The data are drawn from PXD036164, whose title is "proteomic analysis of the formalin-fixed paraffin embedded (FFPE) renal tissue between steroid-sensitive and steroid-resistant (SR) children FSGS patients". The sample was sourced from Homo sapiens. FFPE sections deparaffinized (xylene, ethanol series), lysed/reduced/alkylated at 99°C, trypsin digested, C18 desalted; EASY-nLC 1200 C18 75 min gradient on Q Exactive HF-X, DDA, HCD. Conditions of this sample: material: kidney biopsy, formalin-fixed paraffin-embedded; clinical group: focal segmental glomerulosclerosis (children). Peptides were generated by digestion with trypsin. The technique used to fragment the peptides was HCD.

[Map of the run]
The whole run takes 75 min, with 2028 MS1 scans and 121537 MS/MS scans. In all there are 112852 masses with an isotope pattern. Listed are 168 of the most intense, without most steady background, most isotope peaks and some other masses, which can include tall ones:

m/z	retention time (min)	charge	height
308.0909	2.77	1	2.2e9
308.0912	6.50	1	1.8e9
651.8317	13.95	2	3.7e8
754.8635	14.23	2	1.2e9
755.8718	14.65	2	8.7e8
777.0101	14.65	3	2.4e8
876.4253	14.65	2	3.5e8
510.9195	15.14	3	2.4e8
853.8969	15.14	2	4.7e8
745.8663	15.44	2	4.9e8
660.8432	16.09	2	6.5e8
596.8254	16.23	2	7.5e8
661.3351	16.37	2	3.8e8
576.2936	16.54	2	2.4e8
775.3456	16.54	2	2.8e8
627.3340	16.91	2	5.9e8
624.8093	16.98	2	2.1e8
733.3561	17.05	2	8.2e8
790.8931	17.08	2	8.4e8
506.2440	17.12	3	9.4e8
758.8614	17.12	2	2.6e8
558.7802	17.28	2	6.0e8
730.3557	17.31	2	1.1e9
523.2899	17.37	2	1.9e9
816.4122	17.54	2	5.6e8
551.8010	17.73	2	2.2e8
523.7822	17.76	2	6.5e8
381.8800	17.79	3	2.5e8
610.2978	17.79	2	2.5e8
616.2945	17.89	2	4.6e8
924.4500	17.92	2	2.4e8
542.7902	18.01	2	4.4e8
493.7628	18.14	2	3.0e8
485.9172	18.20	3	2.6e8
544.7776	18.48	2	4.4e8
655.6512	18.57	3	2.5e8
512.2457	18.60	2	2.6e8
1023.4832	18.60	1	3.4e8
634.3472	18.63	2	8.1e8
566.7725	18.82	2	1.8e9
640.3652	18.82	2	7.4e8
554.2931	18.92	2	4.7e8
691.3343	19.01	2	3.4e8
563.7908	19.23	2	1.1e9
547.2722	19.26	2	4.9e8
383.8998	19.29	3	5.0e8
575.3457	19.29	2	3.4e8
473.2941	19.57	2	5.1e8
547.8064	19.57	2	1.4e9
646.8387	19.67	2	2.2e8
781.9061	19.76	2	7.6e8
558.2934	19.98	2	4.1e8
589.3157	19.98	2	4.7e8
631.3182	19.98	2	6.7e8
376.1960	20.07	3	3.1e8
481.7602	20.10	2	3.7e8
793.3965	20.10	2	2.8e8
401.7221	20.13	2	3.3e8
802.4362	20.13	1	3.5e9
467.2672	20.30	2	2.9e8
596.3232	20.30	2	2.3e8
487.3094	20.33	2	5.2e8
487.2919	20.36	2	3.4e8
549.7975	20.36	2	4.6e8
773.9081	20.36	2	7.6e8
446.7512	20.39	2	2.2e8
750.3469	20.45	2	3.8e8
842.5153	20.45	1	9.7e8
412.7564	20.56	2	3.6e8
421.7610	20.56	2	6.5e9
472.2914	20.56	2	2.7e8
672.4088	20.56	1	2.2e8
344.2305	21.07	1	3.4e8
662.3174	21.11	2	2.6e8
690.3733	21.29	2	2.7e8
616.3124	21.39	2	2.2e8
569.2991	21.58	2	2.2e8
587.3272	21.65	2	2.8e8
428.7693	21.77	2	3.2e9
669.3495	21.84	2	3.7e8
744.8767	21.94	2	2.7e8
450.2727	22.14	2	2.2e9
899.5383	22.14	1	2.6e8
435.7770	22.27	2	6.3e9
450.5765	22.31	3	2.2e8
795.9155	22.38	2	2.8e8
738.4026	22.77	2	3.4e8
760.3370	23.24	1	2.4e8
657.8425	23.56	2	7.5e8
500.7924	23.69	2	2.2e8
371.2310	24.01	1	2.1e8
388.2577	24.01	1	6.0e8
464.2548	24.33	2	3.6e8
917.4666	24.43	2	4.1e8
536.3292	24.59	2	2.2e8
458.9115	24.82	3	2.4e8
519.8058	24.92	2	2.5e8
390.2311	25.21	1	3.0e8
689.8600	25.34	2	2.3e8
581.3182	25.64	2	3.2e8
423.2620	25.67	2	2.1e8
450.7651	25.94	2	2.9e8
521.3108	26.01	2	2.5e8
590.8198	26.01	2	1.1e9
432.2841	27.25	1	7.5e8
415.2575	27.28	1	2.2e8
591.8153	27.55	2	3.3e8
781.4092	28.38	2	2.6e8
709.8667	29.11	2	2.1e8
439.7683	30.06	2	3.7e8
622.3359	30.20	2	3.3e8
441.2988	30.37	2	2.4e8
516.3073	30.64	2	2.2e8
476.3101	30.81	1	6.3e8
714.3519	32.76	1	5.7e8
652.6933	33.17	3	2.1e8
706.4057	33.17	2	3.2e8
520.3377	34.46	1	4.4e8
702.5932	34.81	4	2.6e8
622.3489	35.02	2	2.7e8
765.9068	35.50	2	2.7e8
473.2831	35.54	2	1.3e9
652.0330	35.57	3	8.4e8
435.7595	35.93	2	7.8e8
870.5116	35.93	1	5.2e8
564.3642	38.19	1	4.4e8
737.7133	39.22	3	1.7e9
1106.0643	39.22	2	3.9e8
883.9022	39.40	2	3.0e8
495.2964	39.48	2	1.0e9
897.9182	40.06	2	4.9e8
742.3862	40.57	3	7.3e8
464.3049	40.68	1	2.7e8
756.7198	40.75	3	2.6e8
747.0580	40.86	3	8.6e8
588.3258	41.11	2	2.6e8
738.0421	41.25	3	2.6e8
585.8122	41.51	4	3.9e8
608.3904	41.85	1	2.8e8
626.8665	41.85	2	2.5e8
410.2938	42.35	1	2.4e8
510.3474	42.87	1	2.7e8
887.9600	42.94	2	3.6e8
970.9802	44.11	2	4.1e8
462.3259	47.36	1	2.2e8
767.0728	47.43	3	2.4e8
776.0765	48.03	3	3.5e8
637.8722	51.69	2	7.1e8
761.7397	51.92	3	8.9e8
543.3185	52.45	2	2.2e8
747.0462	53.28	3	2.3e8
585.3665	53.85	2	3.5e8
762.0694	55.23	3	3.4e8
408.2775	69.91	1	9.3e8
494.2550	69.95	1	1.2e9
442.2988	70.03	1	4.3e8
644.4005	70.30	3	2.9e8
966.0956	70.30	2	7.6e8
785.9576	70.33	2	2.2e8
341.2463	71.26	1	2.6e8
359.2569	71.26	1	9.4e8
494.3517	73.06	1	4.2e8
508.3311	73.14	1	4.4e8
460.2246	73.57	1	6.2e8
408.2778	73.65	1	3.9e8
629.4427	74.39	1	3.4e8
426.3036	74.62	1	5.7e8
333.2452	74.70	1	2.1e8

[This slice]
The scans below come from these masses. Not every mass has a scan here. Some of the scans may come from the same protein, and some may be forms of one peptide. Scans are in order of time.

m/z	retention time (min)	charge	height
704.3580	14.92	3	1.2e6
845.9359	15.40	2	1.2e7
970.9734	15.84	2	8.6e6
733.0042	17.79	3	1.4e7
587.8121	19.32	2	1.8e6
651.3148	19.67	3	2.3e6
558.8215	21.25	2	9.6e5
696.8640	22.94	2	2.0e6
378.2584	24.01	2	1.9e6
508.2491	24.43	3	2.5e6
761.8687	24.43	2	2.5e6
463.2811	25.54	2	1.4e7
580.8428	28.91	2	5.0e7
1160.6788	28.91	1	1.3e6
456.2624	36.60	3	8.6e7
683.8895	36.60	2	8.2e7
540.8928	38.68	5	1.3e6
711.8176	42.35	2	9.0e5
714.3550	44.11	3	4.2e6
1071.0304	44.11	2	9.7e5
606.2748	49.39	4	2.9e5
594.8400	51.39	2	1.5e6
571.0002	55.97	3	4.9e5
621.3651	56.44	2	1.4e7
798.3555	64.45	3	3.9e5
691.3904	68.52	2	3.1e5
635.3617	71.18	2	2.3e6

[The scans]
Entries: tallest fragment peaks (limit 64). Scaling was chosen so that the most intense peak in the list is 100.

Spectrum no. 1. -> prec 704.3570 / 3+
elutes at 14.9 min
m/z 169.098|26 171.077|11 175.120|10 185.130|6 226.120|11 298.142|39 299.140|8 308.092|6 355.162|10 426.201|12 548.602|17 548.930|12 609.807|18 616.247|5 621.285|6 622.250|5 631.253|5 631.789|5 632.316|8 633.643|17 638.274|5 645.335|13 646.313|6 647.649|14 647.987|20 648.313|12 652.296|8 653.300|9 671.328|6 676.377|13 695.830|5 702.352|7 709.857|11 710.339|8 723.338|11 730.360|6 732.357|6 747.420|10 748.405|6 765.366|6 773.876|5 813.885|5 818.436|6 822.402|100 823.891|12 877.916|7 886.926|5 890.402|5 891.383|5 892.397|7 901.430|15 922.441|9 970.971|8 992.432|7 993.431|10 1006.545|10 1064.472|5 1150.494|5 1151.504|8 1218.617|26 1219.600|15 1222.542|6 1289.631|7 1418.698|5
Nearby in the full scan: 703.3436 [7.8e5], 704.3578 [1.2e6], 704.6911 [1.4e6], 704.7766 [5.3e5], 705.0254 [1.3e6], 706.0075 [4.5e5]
Peak annotations:
175.120: y1
298.142: PAE internal
355.162: EPQ internal
426.201: AEPQ internal
609.807: y13 2+
645.335: y14 2+
647.649: y20 3+
647.987: y20 3+ M+1
652.296: PAEPQE internal
671.328: y21 3+
676.377: y7
709.857: y15 2+
747.420: y8
765.366: y16-NH3 2+
773.876: y16 2+
813.885: y17-NH3 2+
818.436: y9
822.402: b8
877.916: y18-H2O 2+
886.926: y18 2+
922.441: y19 2+
970.971: y20 2+
1006.545: y11
1218.617: y13
1289.631: y14
1418.698: y15
Top hit: VAPAEPQEAPDSTAAGGSASK[Methyl]R (prob. 0.80)
Protein: Triokinase/FMN cyclase (TKFC, Q3LXA3), if the peptide is right

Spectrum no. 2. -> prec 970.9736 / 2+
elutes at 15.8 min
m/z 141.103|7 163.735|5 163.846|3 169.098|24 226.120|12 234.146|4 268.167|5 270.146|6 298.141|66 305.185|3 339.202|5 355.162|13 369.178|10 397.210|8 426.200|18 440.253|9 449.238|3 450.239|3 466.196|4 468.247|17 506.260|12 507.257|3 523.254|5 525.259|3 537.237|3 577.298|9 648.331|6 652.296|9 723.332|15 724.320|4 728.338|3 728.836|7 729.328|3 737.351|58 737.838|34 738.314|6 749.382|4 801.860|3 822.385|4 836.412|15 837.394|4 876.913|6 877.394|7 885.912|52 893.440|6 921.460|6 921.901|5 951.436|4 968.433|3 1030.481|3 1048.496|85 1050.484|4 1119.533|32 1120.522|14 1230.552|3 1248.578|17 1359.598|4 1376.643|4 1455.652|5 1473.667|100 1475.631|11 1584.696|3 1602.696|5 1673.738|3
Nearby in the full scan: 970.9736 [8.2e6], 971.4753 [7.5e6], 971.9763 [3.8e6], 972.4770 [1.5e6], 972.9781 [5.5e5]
Peak annotations:
141.103: AP-CO internal
169.098: AP internal
226.120: PQ internal
234.146: y2
268.167: b3
298.141: PAE internal
305.185: y3
339.202: b4
355.162: EPQ internal
369.178: APAE internal
426.200: AEPQ internal
440.253: a5
449.238: y5
450.239: b5-H2O
468.247: b5
506.260: y6
523.254: PAEPQ internal
577.298: y7
648.331: y8
652.296: PAEPQE internal
728.338: y16-H2O 2+
728.836: y16-NH3 2+
737.351: y16 2+
749.382: y9
801.860: y17 2+
836.412: y10
837.394: y18 2+
876.913: y19-H2O 2+
877.394: y19-NH3 2+
885.912: y19 2+
893.440: b9
951.436: y11
1030.481: y12-H2O
1048.496: y12
1119.533: y13
1230.552: y14-H2O
1248.578: y14
1359.598: y15-NH3
1376.643: y15
1455.652: y16-H2O
1473.667: y16
1584.696: y17-H2O
1673.738: y18
Top hit: VAPAEPQEAPDSTAAGGSASK (prob. 0.99)
Protein: Triokinase/FMN cyclase (TKFC, Q3LXA3)

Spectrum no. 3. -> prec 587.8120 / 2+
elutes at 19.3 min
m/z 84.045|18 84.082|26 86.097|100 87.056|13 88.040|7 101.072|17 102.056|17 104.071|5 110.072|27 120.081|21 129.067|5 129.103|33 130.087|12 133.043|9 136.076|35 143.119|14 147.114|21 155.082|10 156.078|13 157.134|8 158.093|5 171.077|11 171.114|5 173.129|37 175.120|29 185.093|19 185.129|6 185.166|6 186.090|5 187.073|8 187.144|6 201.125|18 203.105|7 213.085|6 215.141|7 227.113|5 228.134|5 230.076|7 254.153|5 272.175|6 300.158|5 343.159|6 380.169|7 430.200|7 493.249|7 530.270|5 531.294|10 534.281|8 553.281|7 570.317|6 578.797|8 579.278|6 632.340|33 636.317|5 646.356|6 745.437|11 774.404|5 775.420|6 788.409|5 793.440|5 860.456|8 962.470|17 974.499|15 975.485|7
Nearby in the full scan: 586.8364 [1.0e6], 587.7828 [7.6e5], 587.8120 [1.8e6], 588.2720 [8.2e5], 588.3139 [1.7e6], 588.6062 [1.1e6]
Peak annotations:
84.045: Imm-E-H2O
86.097: Imm-L/I
87.056: Imm-N
88.040: Imm-D
102.056: Imm-E
158.093: y1-NH3
173.129: a2
175.120: y1
201.125: b2
430.200: b4
531.294: y4
632.340: y5
860.456: y7
974.499: y8
Top hit: SLNDITAK[Formyl]ER (prob. 0.90)
Protein: ATP synthase peripheral stalk subunit OSCP, mitochondrial (ATP5PO, P48047)

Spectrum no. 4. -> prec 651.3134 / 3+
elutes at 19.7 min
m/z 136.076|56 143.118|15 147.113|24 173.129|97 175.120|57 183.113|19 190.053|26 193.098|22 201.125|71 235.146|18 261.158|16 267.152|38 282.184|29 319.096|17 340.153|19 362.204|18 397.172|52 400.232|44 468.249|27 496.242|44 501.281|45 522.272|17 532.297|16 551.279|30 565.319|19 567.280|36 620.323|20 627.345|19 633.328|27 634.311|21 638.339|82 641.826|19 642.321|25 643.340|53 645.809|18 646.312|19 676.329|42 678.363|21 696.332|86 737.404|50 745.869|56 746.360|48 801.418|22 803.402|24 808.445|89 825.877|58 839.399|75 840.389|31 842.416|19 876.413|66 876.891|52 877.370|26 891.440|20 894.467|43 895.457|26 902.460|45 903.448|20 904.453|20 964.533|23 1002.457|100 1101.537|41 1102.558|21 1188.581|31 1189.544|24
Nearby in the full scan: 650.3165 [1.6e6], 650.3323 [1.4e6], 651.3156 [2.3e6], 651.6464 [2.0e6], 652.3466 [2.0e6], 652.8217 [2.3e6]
Peak annotations:
136.076: Imm-Y
173.129: a2
175.120: y1
183.113: b2-H2O
201.125: b2
522.272: y4
645.809: y10 2+
646.312: y10 2+ M+1
678.363: y5
696.332: y11 2+
745.869: y12 2+
825.877: y13 2+
876.413: y14 2+
Top hit: SLTC[Carbamidomethyl]VTSSHWDRPYSR (prob. 0.99)
Protein: Glycine dehydrogenase (decarboxylating), mitochondrial (GLDC, P23378)

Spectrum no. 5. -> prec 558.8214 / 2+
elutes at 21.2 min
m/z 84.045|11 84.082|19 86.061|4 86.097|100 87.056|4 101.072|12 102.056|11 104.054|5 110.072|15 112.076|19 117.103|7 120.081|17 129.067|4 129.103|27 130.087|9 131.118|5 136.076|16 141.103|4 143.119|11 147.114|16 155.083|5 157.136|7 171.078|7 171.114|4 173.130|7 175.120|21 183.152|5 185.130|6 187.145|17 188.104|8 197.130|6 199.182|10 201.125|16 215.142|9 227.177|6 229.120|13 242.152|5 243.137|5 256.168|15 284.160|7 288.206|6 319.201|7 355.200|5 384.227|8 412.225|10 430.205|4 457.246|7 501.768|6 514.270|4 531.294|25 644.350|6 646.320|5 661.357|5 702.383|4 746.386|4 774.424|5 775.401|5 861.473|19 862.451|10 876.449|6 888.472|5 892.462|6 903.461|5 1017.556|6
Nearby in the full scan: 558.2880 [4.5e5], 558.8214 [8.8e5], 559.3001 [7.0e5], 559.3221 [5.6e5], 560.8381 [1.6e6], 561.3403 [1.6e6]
Peak annotations:
84.082: Imm-K-NH3
86.097: Imm-L/I
87.056: Imm-N
129.103: y1-H2O
130.087: y1-NH3
147.114: y1
201.125: y2-NH3
256.168: b2
319.201: y3
661.357: y6
861.473: y8
1017.556: y9
Top hit: VK[Formyl]SLNDITAK (prob. 0.75); or [Formyl]-VKSLNDITAK (prob. 0.10)
Same sequence; the site is what is uncertain.
Protein: ATP synthase peripheral stalk subunit OSCP, mitochondrial (ATP5PO, P48047)

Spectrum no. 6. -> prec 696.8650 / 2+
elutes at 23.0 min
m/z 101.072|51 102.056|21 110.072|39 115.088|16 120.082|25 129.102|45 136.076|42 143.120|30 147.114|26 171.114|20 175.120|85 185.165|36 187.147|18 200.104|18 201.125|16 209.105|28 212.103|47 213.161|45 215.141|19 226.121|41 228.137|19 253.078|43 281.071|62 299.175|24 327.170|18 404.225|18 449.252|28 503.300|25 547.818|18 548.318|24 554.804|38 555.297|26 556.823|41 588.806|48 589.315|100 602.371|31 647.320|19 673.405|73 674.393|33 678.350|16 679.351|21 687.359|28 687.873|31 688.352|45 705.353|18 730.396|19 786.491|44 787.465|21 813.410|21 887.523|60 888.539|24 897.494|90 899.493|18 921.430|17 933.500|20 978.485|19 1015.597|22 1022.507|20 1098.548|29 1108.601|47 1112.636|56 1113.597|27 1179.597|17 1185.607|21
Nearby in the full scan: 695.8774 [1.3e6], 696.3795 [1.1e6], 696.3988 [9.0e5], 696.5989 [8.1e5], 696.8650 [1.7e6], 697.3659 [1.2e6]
Peak annotations:
101.072: Imm-Q
110.072: Imm-H
175.120: y1
253.078: a2
281.071: b2
327.170: PQT internal
404.225: y3
503.300: y4
547.818: y10-H2O 2+
548.318: y10-NH3 2+
556.823: y10 2+
602.371: y5
673.405: y6
688.352: parent-NH3 2+
786.491: y7
887.523: y8
1015.597: y9
1112.636: y10
Top hit: C[Pyro-carbamidomethyl]HPQTIAVVQTR (prob. 0.75)
Protein: Glycine dehydrogenase (decarboxylating), mitochondrial (GLDC, P23378), if the peptide is right

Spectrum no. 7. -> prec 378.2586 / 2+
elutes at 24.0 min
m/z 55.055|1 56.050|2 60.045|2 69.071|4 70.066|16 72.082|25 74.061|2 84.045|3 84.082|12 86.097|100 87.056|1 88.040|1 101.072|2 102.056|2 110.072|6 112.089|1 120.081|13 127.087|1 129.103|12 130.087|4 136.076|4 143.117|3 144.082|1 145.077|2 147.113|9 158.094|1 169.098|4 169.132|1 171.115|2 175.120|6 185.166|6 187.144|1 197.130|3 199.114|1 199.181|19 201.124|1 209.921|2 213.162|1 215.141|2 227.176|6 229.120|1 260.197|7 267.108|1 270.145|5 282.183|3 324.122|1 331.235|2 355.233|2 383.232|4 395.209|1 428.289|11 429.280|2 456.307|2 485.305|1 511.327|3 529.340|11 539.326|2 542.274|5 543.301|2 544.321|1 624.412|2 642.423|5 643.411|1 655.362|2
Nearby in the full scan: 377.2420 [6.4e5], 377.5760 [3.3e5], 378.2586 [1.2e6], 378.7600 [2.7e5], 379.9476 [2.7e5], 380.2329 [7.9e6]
Peak annotations:
70.066: Imm-P
74.061: Imm-T
84.082: Imm-K-NH3
86.097: Imm-L/I
129.103: y1-H2O
130.087: y1-NH3
147.113: y1
169.098: PA internal
187.144: LT-CO internal
197.130: LT-H2O internal
199.181: a2
215.141: LT internal
227.176: b2
260.197: y2
270.145: TPA internal
282.183: PAL internal
331.235: y3
383.232: LTPA internal
428.289: y4
511.327: y5-H2O
529.340: y5
624.412: y6-H2O
642.423: y6
Top hit: ILTPALK (prob. 0.99)
Protein: Selenocysteine-specific elongation factor (EEFSEC, P57772)

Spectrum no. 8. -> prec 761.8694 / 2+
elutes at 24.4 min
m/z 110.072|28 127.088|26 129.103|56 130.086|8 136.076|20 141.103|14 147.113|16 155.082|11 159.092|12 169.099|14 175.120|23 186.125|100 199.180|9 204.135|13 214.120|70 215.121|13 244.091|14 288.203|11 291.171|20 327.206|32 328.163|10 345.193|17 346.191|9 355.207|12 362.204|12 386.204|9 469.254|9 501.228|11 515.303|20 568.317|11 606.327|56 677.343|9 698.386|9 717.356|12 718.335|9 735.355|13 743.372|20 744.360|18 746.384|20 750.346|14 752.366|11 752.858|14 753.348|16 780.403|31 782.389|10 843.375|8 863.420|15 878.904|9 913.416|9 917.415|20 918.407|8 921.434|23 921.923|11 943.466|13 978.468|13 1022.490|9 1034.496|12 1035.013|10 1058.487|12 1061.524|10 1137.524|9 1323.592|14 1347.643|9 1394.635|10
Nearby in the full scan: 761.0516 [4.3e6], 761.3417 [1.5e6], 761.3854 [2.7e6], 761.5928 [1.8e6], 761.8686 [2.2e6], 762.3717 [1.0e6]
Peak annotations:
129.103: y1-H2O
130.086: y1-NH3
147.113: y1
159.092: Imm-W
186.125: y2-H2O
204.135: y2
291.171: y3
362.204: y4
386.204: b4
501.228: b5
606.327: y6
717.356: y7-H2O
718.335: y7-NH3
735.355: y7
752.858: parent-H2O 2+
753.348: parent-NH3 2+
917.415: b8
921.434: y8
1022.490: y9
1137.524: y10
1323.592: y12
1394.635: y13
Top hit: KAADDTWEPFASGK (prob. 0.99)
Protein: Transthyretin (TTR, P02766)
Probably mixed in: NVIIWGNHSSTQYPDVNHAK (3+, m/z 760.72): b2 214.120, y3 355.207, y4 469.254, y5 568.317, y7 780.403, y8 943.466

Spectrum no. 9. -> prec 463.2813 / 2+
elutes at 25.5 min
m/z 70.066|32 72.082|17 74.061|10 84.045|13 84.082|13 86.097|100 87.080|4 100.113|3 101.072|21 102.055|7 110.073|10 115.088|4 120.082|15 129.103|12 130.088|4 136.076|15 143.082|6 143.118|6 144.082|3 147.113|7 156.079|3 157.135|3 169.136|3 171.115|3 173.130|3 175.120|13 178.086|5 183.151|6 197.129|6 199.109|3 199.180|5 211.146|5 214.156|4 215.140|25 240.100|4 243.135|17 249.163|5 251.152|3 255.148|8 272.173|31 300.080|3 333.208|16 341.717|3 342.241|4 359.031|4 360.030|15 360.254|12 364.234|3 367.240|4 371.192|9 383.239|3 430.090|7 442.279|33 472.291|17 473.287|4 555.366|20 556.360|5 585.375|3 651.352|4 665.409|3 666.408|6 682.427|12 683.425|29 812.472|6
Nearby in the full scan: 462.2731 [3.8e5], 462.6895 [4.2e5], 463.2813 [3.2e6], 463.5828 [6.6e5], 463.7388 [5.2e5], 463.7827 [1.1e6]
Peak annotations:
70.066: Imm-P
84.045: Imm-E-H2O
86.097: Imm-L/I
101.072: Imm-Q
102.055: Imm-E
143.118: LG-CO internal
171.115: LG internal
175.120: y1
183.151: IP-CO internal
211.146: IP internal
215.140: a2
243.135: b2
255.148: y2-NH3
272.173: y2
371.192: b3
442.279: y4
555.366: y5
683.425: y6
812.472: y7
Top hit: LEQLGIPR (prob. 0.99)
Protein: Rho GTPase-activating protein 1 (ARHGAP1, Q07960)

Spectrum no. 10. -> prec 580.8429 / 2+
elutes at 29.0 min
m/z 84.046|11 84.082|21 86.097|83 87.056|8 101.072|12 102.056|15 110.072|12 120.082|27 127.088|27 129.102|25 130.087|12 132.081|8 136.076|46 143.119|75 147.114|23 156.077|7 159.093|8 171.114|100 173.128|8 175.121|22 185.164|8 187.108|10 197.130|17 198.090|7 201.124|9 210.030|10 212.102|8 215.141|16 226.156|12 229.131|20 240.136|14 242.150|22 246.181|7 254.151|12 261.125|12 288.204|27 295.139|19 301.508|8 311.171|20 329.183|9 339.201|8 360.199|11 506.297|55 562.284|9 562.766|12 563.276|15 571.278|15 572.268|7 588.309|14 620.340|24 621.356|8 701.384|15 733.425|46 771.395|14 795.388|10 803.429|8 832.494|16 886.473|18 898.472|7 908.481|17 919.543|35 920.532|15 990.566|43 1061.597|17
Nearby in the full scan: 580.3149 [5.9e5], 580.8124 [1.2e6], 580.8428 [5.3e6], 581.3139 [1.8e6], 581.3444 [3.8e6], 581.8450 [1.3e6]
Peak annotations:
84.082: Imm-K-NH3
86.097: Imm-L/I
87.056: Imm-N
129.102: y1-H2O
130.087: y1-NH3
136.076: Imm-Y
143.119: a2
147.114: y1
171.114: b2
187.108: SV internal
212.102: NP internal
242.150: b3
246.181: y2
261.125: PY internal
311.171: b4-H2O
329.183: b4
506.297: y4
620.340: y5
733.425: y6
832.494: y7
898.472: b9-NH3
990.566: y9
1061.597: y10
Top hit: VAASVLNPYVK (prob. 0.99)
Protein: ATP synthase peripheral stalk subunit OSCP, mitochondrial (ATP5PO, P48047)

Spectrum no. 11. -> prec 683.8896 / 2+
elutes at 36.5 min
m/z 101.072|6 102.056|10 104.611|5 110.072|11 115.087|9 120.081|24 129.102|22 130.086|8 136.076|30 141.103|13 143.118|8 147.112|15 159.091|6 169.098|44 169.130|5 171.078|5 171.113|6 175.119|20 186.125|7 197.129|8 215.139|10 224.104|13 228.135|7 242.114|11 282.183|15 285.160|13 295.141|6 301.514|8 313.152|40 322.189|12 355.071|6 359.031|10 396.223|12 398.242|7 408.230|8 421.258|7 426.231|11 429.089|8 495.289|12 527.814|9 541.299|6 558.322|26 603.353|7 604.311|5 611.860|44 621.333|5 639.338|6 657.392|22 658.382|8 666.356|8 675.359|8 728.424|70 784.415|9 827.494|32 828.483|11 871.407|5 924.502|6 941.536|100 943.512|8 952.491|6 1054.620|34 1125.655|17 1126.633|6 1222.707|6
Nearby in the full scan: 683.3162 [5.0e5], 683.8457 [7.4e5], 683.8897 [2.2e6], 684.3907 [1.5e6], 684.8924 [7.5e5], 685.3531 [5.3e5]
Peak annotations:
110.072: Imm-H
120.081: Imm-F
141.103: PA-CO internal
143.118: VA-CO internal
169.098: PA internal
171.113: VA internal
175.119: y1
224.104: b3-H2O
228.135: IN internal
242.114: b3
282.183: PAI internal
285.160: a4
295.141: b4-H2O
313.152: b4
322.189: y2
396.223: PAIN internal
398.242: a5
408.230: b5-H2O
421.258: y3
426.231: b5
527.814: y9 2+
558.322: y4
603.353: y11-NH3 2+
611.860: y11 2+
621.333: b7-H2O
657.392: y5
728.424: y6
827.494: y7
924.502: y8-NH3
941.536: y8
1054.620: y9
1125.655: y10
1222.707: y11
Top hit: GSPAINVAVHVFR (prob. 0.99)
Protein: Transthyretin (TTR, P02766)

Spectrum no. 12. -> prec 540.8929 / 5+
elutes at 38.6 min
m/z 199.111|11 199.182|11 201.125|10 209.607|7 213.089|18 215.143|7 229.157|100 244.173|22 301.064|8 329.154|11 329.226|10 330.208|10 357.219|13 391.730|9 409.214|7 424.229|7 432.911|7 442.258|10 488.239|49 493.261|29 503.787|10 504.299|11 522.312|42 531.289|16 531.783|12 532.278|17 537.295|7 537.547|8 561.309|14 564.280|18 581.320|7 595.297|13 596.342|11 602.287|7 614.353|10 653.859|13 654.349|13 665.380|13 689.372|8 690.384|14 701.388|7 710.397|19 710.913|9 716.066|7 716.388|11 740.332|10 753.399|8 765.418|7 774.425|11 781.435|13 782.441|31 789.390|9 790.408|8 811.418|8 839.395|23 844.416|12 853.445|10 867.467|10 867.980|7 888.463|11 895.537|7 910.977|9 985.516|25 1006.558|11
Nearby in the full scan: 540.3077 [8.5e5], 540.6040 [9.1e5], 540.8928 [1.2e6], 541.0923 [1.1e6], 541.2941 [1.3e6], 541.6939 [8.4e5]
Peak annotations:
357.219: b4
424.229: y4-H2O
503.787: y9 2+
537.295: parent-H2O 5+
596.342: y11 2+
653.859: y12 2+
701.388: y13-H2O 2+
710.397: y13 2+
765.418: y14-H2O 2+
774.425: y14 2+
867.467: y15 2+
910.977: y16 2+
1006.558: y9
Top hit: VSGLPTPDLSWQLDGKPVRPDSAHK (prob. 0.90)
Protein: Palladin (PALLD, Q8WX93)

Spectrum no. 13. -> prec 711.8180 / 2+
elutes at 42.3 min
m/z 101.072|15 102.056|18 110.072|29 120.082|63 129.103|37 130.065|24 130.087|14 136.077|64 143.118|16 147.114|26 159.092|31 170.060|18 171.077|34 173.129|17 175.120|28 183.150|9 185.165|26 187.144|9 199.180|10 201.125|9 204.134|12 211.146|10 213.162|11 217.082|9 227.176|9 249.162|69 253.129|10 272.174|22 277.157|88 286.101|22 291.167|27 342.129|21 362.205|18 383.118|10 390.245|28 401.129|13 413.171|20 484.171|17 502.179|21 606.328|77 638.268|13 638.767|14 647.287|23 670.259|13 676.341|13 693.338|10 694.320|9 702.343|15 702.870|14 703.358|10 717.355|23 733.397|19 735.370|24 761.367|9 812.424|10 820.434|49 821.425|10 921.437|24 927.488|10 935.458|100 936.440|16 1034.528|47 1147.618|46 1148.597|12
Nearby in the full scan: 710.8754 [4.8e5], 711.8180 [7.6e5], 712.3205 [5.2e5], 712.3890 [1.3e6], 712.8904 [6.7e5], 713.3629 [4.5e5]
Against scan 8, this peptide measures about 100.10 Da lighter. Recurring here: scan 8's y1, y2, y3, y4, y6, y7 and y8. Shifted by that mass: that scan's b4 to 286.101 (b3 here), b5 to 401.129 (b4 here).
Peak annotations:
102.056: Imm-E
120.082: Imm-F
129.103: y1-H2O
130.087: y1-NH3
147.114: y1
159.092: Imm-W
171.077: b2
204.134: y2
286.101: b3
291.167: y3
362.205: y4
383.118: b4-H2O
401.129: b4
484.171: b5-H2O
502.179: b5
606.328: y6
670.259: b6-H2O
717.355: y7-H2O
735.370: y7
921.437: y8
Top hit: [Formyl]-AADDTWEPFASGK (prob. 0.90)
Protein: Transthyretin (TTR, P02766)

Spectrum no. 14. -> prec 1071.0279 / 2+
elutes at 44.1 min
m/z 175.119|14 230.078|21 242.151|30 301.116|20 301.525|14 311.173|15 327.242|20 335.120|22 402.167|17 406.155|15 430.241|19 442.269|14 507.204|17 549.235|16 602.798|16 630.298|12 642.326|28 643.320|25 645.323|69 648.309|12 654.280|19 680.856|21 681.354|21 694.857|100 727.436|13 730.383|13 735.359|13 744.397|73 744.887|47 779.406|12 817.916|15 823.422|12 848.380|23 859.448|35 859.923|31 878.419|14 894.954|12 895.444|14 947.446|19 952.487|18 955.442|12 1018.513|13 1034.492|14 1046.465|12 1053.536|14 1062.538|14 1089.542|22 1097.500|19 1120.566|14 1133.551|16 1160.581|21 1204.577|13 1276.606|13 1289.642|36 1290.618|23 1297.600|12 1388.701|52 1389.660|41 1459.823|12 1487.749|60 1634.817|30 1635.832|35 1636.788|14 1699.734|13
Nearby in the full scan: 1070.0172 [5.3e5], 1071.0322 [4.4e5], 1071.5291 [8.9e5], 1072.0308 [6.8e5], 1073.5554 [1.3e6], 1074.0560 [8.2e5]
Peak annotations:
230.078: ND internal
242.151: b3
301.116: AND internal
335.120: y3
406.155: y4
442.269: b5
507.204: y5
645.323: b12 2+
654.280: y6
694.857: b13 2+
744.397: b14 2+
817.916: b15 2+
859.448: b16-H2O 2+
894.954: b17-H2O 2+
952.487: b9
1018.513: b19 2+
1034.492: y10-H2O
1089.542: b10
1160.581: b11
1289.642: b12
1388.701: b13
1487.749: b14
1634.817: b15
1635.832: b15 M+1
Top hit: ALGISPFHEHAEVVFTANDS (prob. 0.99)
Protein: Transthyretin (TTR, P02766)

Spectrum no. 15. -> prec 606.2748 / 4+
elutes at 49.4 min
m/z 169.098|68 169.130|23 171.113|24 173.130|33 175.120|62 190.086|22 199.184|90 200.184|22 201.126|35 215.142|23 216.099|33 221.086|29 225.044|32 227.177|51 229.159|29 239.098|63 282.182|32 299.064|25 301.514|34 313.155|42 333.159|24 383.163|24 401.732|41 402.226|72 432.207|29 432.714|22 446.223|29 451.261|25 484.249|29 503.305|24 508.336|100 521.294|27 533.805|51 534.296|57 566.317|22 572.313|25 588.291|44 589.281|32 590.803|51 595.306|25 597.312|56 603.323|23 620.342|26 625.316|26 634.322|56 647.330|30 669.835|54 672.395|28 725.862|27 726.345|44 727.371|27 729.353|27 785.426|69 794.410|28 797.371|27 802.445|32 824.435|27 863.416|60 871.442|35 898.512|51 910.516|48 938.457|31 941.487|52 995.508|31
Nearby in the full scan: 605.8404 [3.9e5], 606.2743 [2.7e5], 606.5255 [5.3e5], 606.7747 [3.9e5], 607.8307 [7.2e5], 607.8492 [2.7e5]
Peak annotations:
175.120: y1
333.159: b3
432.207: y6 2+
590.803: y9 2+
597.312: y4
625.316: y10-H2O 2+
634.322: y10 2+
669.835: y11 2+
726.345: y5
863.416: y6
Top hit: NAFAC[Carbamidomethyl]FDEEASGFIHEDH[Carbamidomethyl]LR (prob. 0.30); or NAFAC[Carbamidomethyl]FDEEASGFIHED[Carbamidomethyl]HLR (prob. 0.05)
Same sequence; the site is what is uncertain.
Protein: Myosin regulatory light polypeptide 9 (MYL9, P24844), if the peptide is right

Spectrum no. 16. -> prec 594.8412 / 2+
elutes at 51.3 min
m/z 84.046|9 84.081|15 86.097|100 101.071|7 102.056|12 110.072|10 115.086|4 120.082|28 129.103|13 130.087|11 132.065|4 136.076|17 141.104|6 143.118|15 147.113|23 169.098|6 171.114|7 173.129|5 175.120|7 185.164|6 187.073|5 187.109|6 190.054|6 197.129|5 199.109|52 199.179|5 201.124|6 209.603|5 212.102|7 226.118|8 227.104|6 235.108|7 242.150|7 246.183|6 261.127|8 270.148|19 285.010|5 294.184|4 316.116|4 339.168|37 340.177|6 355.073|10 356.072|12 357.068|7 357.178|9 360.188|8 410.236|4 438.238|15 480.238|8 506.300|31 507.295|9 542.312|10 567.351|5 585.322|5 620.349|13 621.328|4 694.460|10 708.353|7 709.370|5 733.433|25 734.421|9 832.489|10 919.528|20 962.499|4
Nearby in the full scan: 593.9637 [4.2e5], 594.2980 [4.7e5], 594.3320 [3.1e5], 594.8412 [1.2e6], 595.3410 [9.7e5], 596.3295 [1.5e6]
Against scan 10, the neutral mass is about 28.00 Da heavier. Recurring here: that scan's y1, y2, y4, y5, y6 and y7. Shifted by that mass: scan 10's b2 to 199.109, b3 to 270.148, b4 to 357.178.
Peak annotations:
84.081: Imm-K-NH3
86.097: Imm-L/I
129.103: y1-H2O
130.087: y1-NH3
136.076: Imm-Y
147.113: y1
169.098: SV-H2O internal
171.114: a2
187.109: SV internal
199.109: b2
212.102: NP internal
242.150: a3
246.183: y2
261.127: PY internal
270.148: b3
339.168: b4-H2O
357.178: b4
438.238: b5-H2O
506.300: y4
620.349: y5
733.433: y6
832.489: y7
919.528: y8
Top hit: [Formyl]-VAASVLNPYVK (prob. 0.90)
Protein: ATP synthase peripheral stalk subunit OSCP, mitochondrial (ATP5PO, P48047)

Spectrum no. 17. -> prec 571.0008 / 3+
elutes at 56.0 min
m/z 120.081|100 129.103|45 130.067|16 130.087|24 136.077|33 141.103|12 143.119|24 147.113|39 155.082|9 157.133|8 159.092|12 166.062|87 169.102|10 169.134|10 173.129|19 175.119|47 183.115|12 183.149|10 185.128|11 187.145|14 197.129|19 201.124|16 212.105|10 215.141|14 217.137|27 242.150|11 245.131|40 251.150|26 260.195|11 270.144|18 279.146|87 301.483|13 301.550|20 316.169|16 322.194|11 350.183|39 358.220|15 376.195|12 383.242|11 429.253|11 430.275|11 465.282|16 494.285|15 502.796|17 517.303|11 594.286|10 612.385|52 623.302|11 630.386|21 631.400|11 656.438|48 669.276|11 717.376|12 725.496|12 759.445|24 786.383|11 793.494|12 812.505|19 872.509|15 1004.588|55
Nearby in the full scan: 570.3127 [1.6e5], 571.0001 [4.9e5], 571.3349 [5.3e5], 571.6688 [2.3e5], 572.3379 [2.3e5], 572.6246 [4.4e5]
Peak annotations:
120.081: Imm-F
129.103: y1-H2O
130.087: y1-NH3
147.113: y1
157.133: LA-CO internal
166.062: b1
169.134: PV-CO internal
173.129: IS-CO internal
183.115: IS-H2O internal
185.128: LA internal
197.129: PV internal
201.124: IS internal
212.105: PN internal
245.131: PF internal
251.150: a2
260.195: y2
279.146: b2
316.169: APF internal
350.183: b3
429.253: LAPF internal
494.285: y9-NH3 2+
502.796: y9 2+
656.438: y6
793.494: y7
1004.588: y9
Top hit: [Formyl]-HLAPFLPNHPVISLK (prob. 0.90)
Protein: Glycine dehydrogenase (decarboxylating), mitochondrial (GLDC, P23378)

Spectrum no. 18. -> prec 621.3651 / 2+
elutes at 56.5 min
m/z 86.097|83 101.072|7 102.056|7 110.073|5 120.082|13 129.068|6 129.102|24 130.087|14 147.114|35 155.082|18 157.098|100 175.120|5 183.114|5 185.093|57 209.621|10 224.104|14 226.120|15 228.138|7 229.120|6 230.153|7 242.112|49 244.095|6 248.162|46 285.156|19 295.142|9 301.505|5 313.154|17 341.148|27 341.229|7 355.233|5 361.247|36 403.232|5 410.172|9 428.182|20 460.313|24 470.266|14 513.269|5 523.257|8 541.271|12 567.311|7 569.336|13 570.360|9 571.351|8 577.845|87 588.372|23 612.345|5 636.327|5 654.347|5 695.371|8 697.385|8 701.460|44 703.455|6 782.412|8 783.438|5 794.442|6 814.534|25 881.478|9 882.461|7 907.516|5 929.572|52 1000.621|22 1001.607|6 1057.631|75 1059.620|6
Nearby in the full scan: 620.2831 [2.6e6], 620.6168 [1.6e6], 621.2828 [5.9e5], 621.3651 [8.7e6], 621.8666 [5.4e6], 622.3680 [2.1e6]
Peak annotations:
86.097: Imm-L/I
101.072: Imm-Q
129.068: GA internal
129.102: y1-H2O
130.087: y1-NH3
147.114: y1
155.082: PG internal
157.098: a2
185.093: b2
224.104: b3-H2O
226.120: PGA internal
229.120: DL internal
230.153: y2-H2O
242.112: b3
244.095: GAD internal
248.162: y2
285.156: a4
295.142: b4-H2O
313.154: b4
341.148: PGAD internal
361.247: y3
410.172: b5-H2O
428.182: b5
460.313: y4
470.266: DLLQ internal
513.269: a6
523.257: b6-H2O
541.271: b6
569.336: y11-NH3 2+
570.360: y5-H2O
571.351: y5-NH3
577.845: y11 2+
588.372: y5
612.345: parent-H2O 2+
636.327: b7-H2O
654.347: b7
701.460: y6
782.412: b8
814.534: y7
881.478: b9
929.572: y8
1000.621: y9
1057.631: y10
Top hit: SPGADLLQVLTK (prob. 0.99)
Protein: Triokinase/FMN cyclase (TKFC, Q3LXA3)

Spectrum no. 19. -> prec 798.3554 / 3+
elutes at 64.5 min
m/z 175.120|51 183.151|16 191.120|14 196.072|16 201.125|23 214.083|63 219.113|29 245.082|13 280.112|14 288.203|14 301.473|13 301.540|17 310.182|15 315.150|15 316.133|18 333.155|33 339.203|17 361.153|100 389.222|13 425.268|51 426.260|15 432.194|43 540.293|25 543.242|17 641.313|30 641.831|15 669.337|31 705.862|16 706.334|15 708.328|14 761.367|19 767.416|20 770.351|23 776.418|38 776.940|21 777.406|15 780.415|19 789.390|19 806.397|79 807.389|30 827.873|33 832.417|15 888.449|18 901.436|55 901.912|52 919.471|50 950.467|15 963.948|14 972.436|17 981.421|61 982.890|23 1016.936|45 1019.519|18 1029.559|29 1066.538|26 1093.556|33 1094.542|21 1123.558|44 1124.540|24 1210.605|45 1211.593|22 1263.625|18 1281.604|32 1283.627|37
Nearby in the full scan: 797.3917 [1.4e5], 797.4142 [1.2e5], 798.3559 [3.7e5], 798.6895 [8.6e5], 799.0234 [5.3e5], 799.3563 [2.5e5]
Peak annotations:
175.120: y1
191.120: AF-CO internal
196.072: b2-H2O
214.083: b2
219.113: AF internal
288.203: y2
333.155: a3
361.153: b3
425.268: y3
432.194: b4
540.293: y4
641.313: y11 2+
669.337: y5
761.367: y13-H2O 2+
770.351: y13 2+
806.397: y6
827.873: y14 2+
919.471: y7
972.436: y16-H2O 2+
981.421: y16 2+
1016.936: y17 2+
1066.538: y8
1123.558: y9
1210.605: y10
1263.625: y11-H2O
Top hit: [Formyl]-NAFAC[Carbamidomethyl]FDEEASGFIHEDHLR (prob. 0.90)
Protein: Myosin regulatory light polypeptide 9 (MYL9, P24844)

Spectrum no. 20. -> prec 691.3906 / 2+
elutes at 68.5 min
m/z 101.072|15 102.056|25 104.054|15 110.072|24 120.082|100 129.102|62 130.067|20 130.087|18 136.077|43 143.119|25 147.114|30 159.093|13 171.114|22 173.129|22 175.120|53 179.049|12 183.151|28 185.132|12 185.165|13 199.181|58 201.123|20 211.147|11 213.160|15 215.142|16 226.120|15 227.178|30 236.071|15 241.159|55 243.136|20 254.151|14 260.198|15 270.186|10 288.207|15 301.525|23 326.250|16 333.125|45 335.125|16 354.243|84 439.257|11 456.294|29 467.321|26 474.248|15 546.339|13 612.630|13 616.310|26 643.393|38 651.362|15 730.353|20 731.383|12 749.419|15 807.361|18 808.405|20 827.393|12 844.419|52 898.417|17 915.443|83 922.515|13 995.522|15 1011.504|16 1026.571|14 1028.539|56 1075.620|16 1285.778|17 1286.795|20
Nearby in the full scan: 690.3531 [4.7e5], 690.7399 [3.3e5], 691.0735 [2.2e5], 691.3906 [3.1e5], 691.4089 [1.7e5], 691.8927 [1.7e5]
Peak annotations:
175.120: y1
213.160: a2
241.159: b2
288.207: y2
326.250: a3
354.243: b3
456.294: y4
467.321: b4
730.353: y6
749.419: b7-NH3
827.393: y7-NH3
844.419: y7
898.417: y8-NH3
915.443: y8
1011.504: y9-NH3
1028.539: y9
Top hit: [Formyl]-LVILANNC[Carbamidomethyl]PALR (prob. 0.85)
Protein: Large ribosomal subunit protein eL30 (RPL30, P62888)

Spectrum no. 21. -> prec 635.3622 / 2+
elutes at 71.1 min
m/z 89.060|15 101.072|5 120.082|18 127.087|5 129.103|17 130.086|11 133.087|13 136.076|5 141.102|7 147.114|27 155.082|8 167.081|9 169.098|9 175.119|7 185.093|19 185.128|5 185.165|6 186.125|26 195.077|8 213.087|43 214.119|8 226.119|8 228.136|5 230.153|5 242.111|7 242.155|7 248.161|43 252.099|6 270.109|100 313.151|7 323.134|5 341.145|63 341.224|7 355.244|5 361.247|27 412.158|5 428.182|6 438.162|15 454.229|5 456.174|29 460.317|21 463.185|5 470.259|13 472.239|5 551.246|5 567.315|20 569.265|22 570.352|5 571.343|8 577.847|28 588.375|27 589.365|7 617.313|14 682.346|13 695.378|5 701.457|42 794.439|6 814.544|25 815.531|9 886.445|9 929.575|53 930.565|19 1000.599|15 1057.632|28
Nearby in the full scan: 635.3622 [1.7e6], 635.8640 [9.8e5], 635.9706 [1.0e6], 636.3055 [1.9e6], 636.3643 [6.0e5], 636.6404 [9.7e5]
Relative to scan 18, this peptide measures about 27.99 Da heavier. Recurring here: scan 18's y4, y5, y6, y7, y8, y9, y10 and y11 2+. Shifted by that mass: that scan's b2 to 213.087, b3 to 270.109, b4 to 341.145, b5 to 456.174, b6 to 569.265.
Peak annotations:
101.072: Imm-Q
127.087: PG-CO internal
129.103: y1-H2O
130.086: y1-NH3
147.114: y1
155.082: PG internal
185.093: a2
195.077: b2-H2O
213.087: b2
226.119: PGA internal
228.136: QV internal
230.153: y2-H2O
242.111: a3
248.161: y2
252.099: b3-H2O
270.109: b3
313.151: a4
323.134: b4-H2O
341.145: b4
361.247: y3
428.182: a5
438.162: b5-H2O
454.229: PGADL internal
456.174: b5
460.317: y4
551.246: b6-H2O
567.315: PGADLL internal
569.265: b6
571.343: y5-NH3
577.847: y11 2+
588.375: y5
682.346: b7
701.457: y6
814.544: y7
929.575: y8
1000.599: y9
1057.632: y10
Top hit: [Formyl]-SPGADLLQVLTK (prob. 0.85)
Protein: Triokinase/FMN cyclase (TKFC, Q3LXA3)

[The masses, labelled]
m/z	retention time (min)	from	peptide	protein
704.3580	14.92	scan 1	VAPAEPQEAPDSTAAGGSASK[Methyl]R (uncertain)	TKFC, if the peptide is right
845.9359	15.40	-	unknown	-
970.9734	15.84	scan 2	VAPAEPQEAPDSTAAGGSASK	TKFC
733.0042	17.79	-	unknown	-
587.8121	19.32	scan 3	SLNDITAK[Formyl]ER	ATP5PO
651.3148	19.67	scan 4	SLTC[Carbamidomethyl]VTSSHWDRPYSR	GLDC
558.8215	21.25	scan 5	VK[Formyl]SLNDITAK (site uncertain)	ATP5PO
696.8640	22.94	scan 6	C[Pyro-carbamidomethyl]HPQTIAVVQTR (uncertain)	GLDC, if the peptide is right
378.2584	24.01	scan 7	ILTPALK	EEFSEC
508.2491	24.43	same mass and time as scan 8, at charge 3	KAADDTWEPFASGK	TTR
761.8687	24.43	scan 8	KAADDTWEPFASGK	TTR
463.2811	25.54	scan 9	LEQLGIPR	ARHGAP1
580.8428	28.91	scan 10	VAASVLNPYVK	ATP5PO
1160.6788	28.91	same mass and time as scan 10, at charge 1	VAASVLNPYVK	ATP5PO
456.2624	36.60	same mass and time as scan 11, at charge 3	GSPAINVAVHVFR	TTR
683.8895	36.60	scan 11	GSPAINVAVHVFR	TTR
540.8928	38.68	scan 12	VSGLPTPDLSWQLDGKPVRPDSAHK	PALLD
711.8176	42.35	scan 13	[Formyl]-AADDTWEPFASGK	TTR
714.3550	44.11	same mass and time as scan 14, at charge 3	ALGISPFHEHAEVVFTANDS	TTR
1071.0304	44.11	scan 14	ALGISPFHEHAEVVFTANDS	TTR
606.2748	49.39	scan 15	NAFAC[Carbamidomethyl]FDEEASGFIHEDH[Carbamidomethyl]LR (only a guess)	MYL9, if the peptide is right
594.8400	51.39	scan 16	[Formyl]-VAASVLNPYVK	ATP5PO
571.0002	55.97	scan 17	[Formyl]-HLAPFLPNHPVISLK	GLDC
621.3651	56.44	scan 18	SPGADLLQVLTK	TKFC
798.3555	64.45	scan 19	[Formyl]-NAFAC[Carbamidomethyl]FDEEASGFIHEDHLR	MYL9
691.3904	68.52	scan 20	[Formyl]-LVILANNC[Carbamidomethyl]PALR	RPL30
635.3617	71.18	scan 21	[Formyl]-SPGADLLQVLTK	TKFC

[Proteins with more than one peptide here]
- Scans 2, 18 and 21: 2 peptides of Triokinase/FMN cyclase (TKFC, Q3LXA3). These scans cover residues 352-372 and 511-522 of its 575 residues. Scan 1 may belong here too.
- Scans 3, 5, 10 and 16: 3 peptides of ATP synthase peripheral stalk subunit OSCP, mitochondrial (ATP5PO, P48047). These scans cover residues 74-84 and 89-100 of its 213 residues.
- Scans 4 and 17: 2 peptides of Glycine dehydrogenase (decarboxylating), mitochondrial (GLDC, P23378). These scans cover residues 775-789 and 951-966 of its 1020 residues. Scan 6 may belong here too.
- Scans 8, 11, 13 and 14: 4 peptides of Transthyretin (TTR, P02766). These scans cover residues 42-68 and 101-120 of its 147 residues.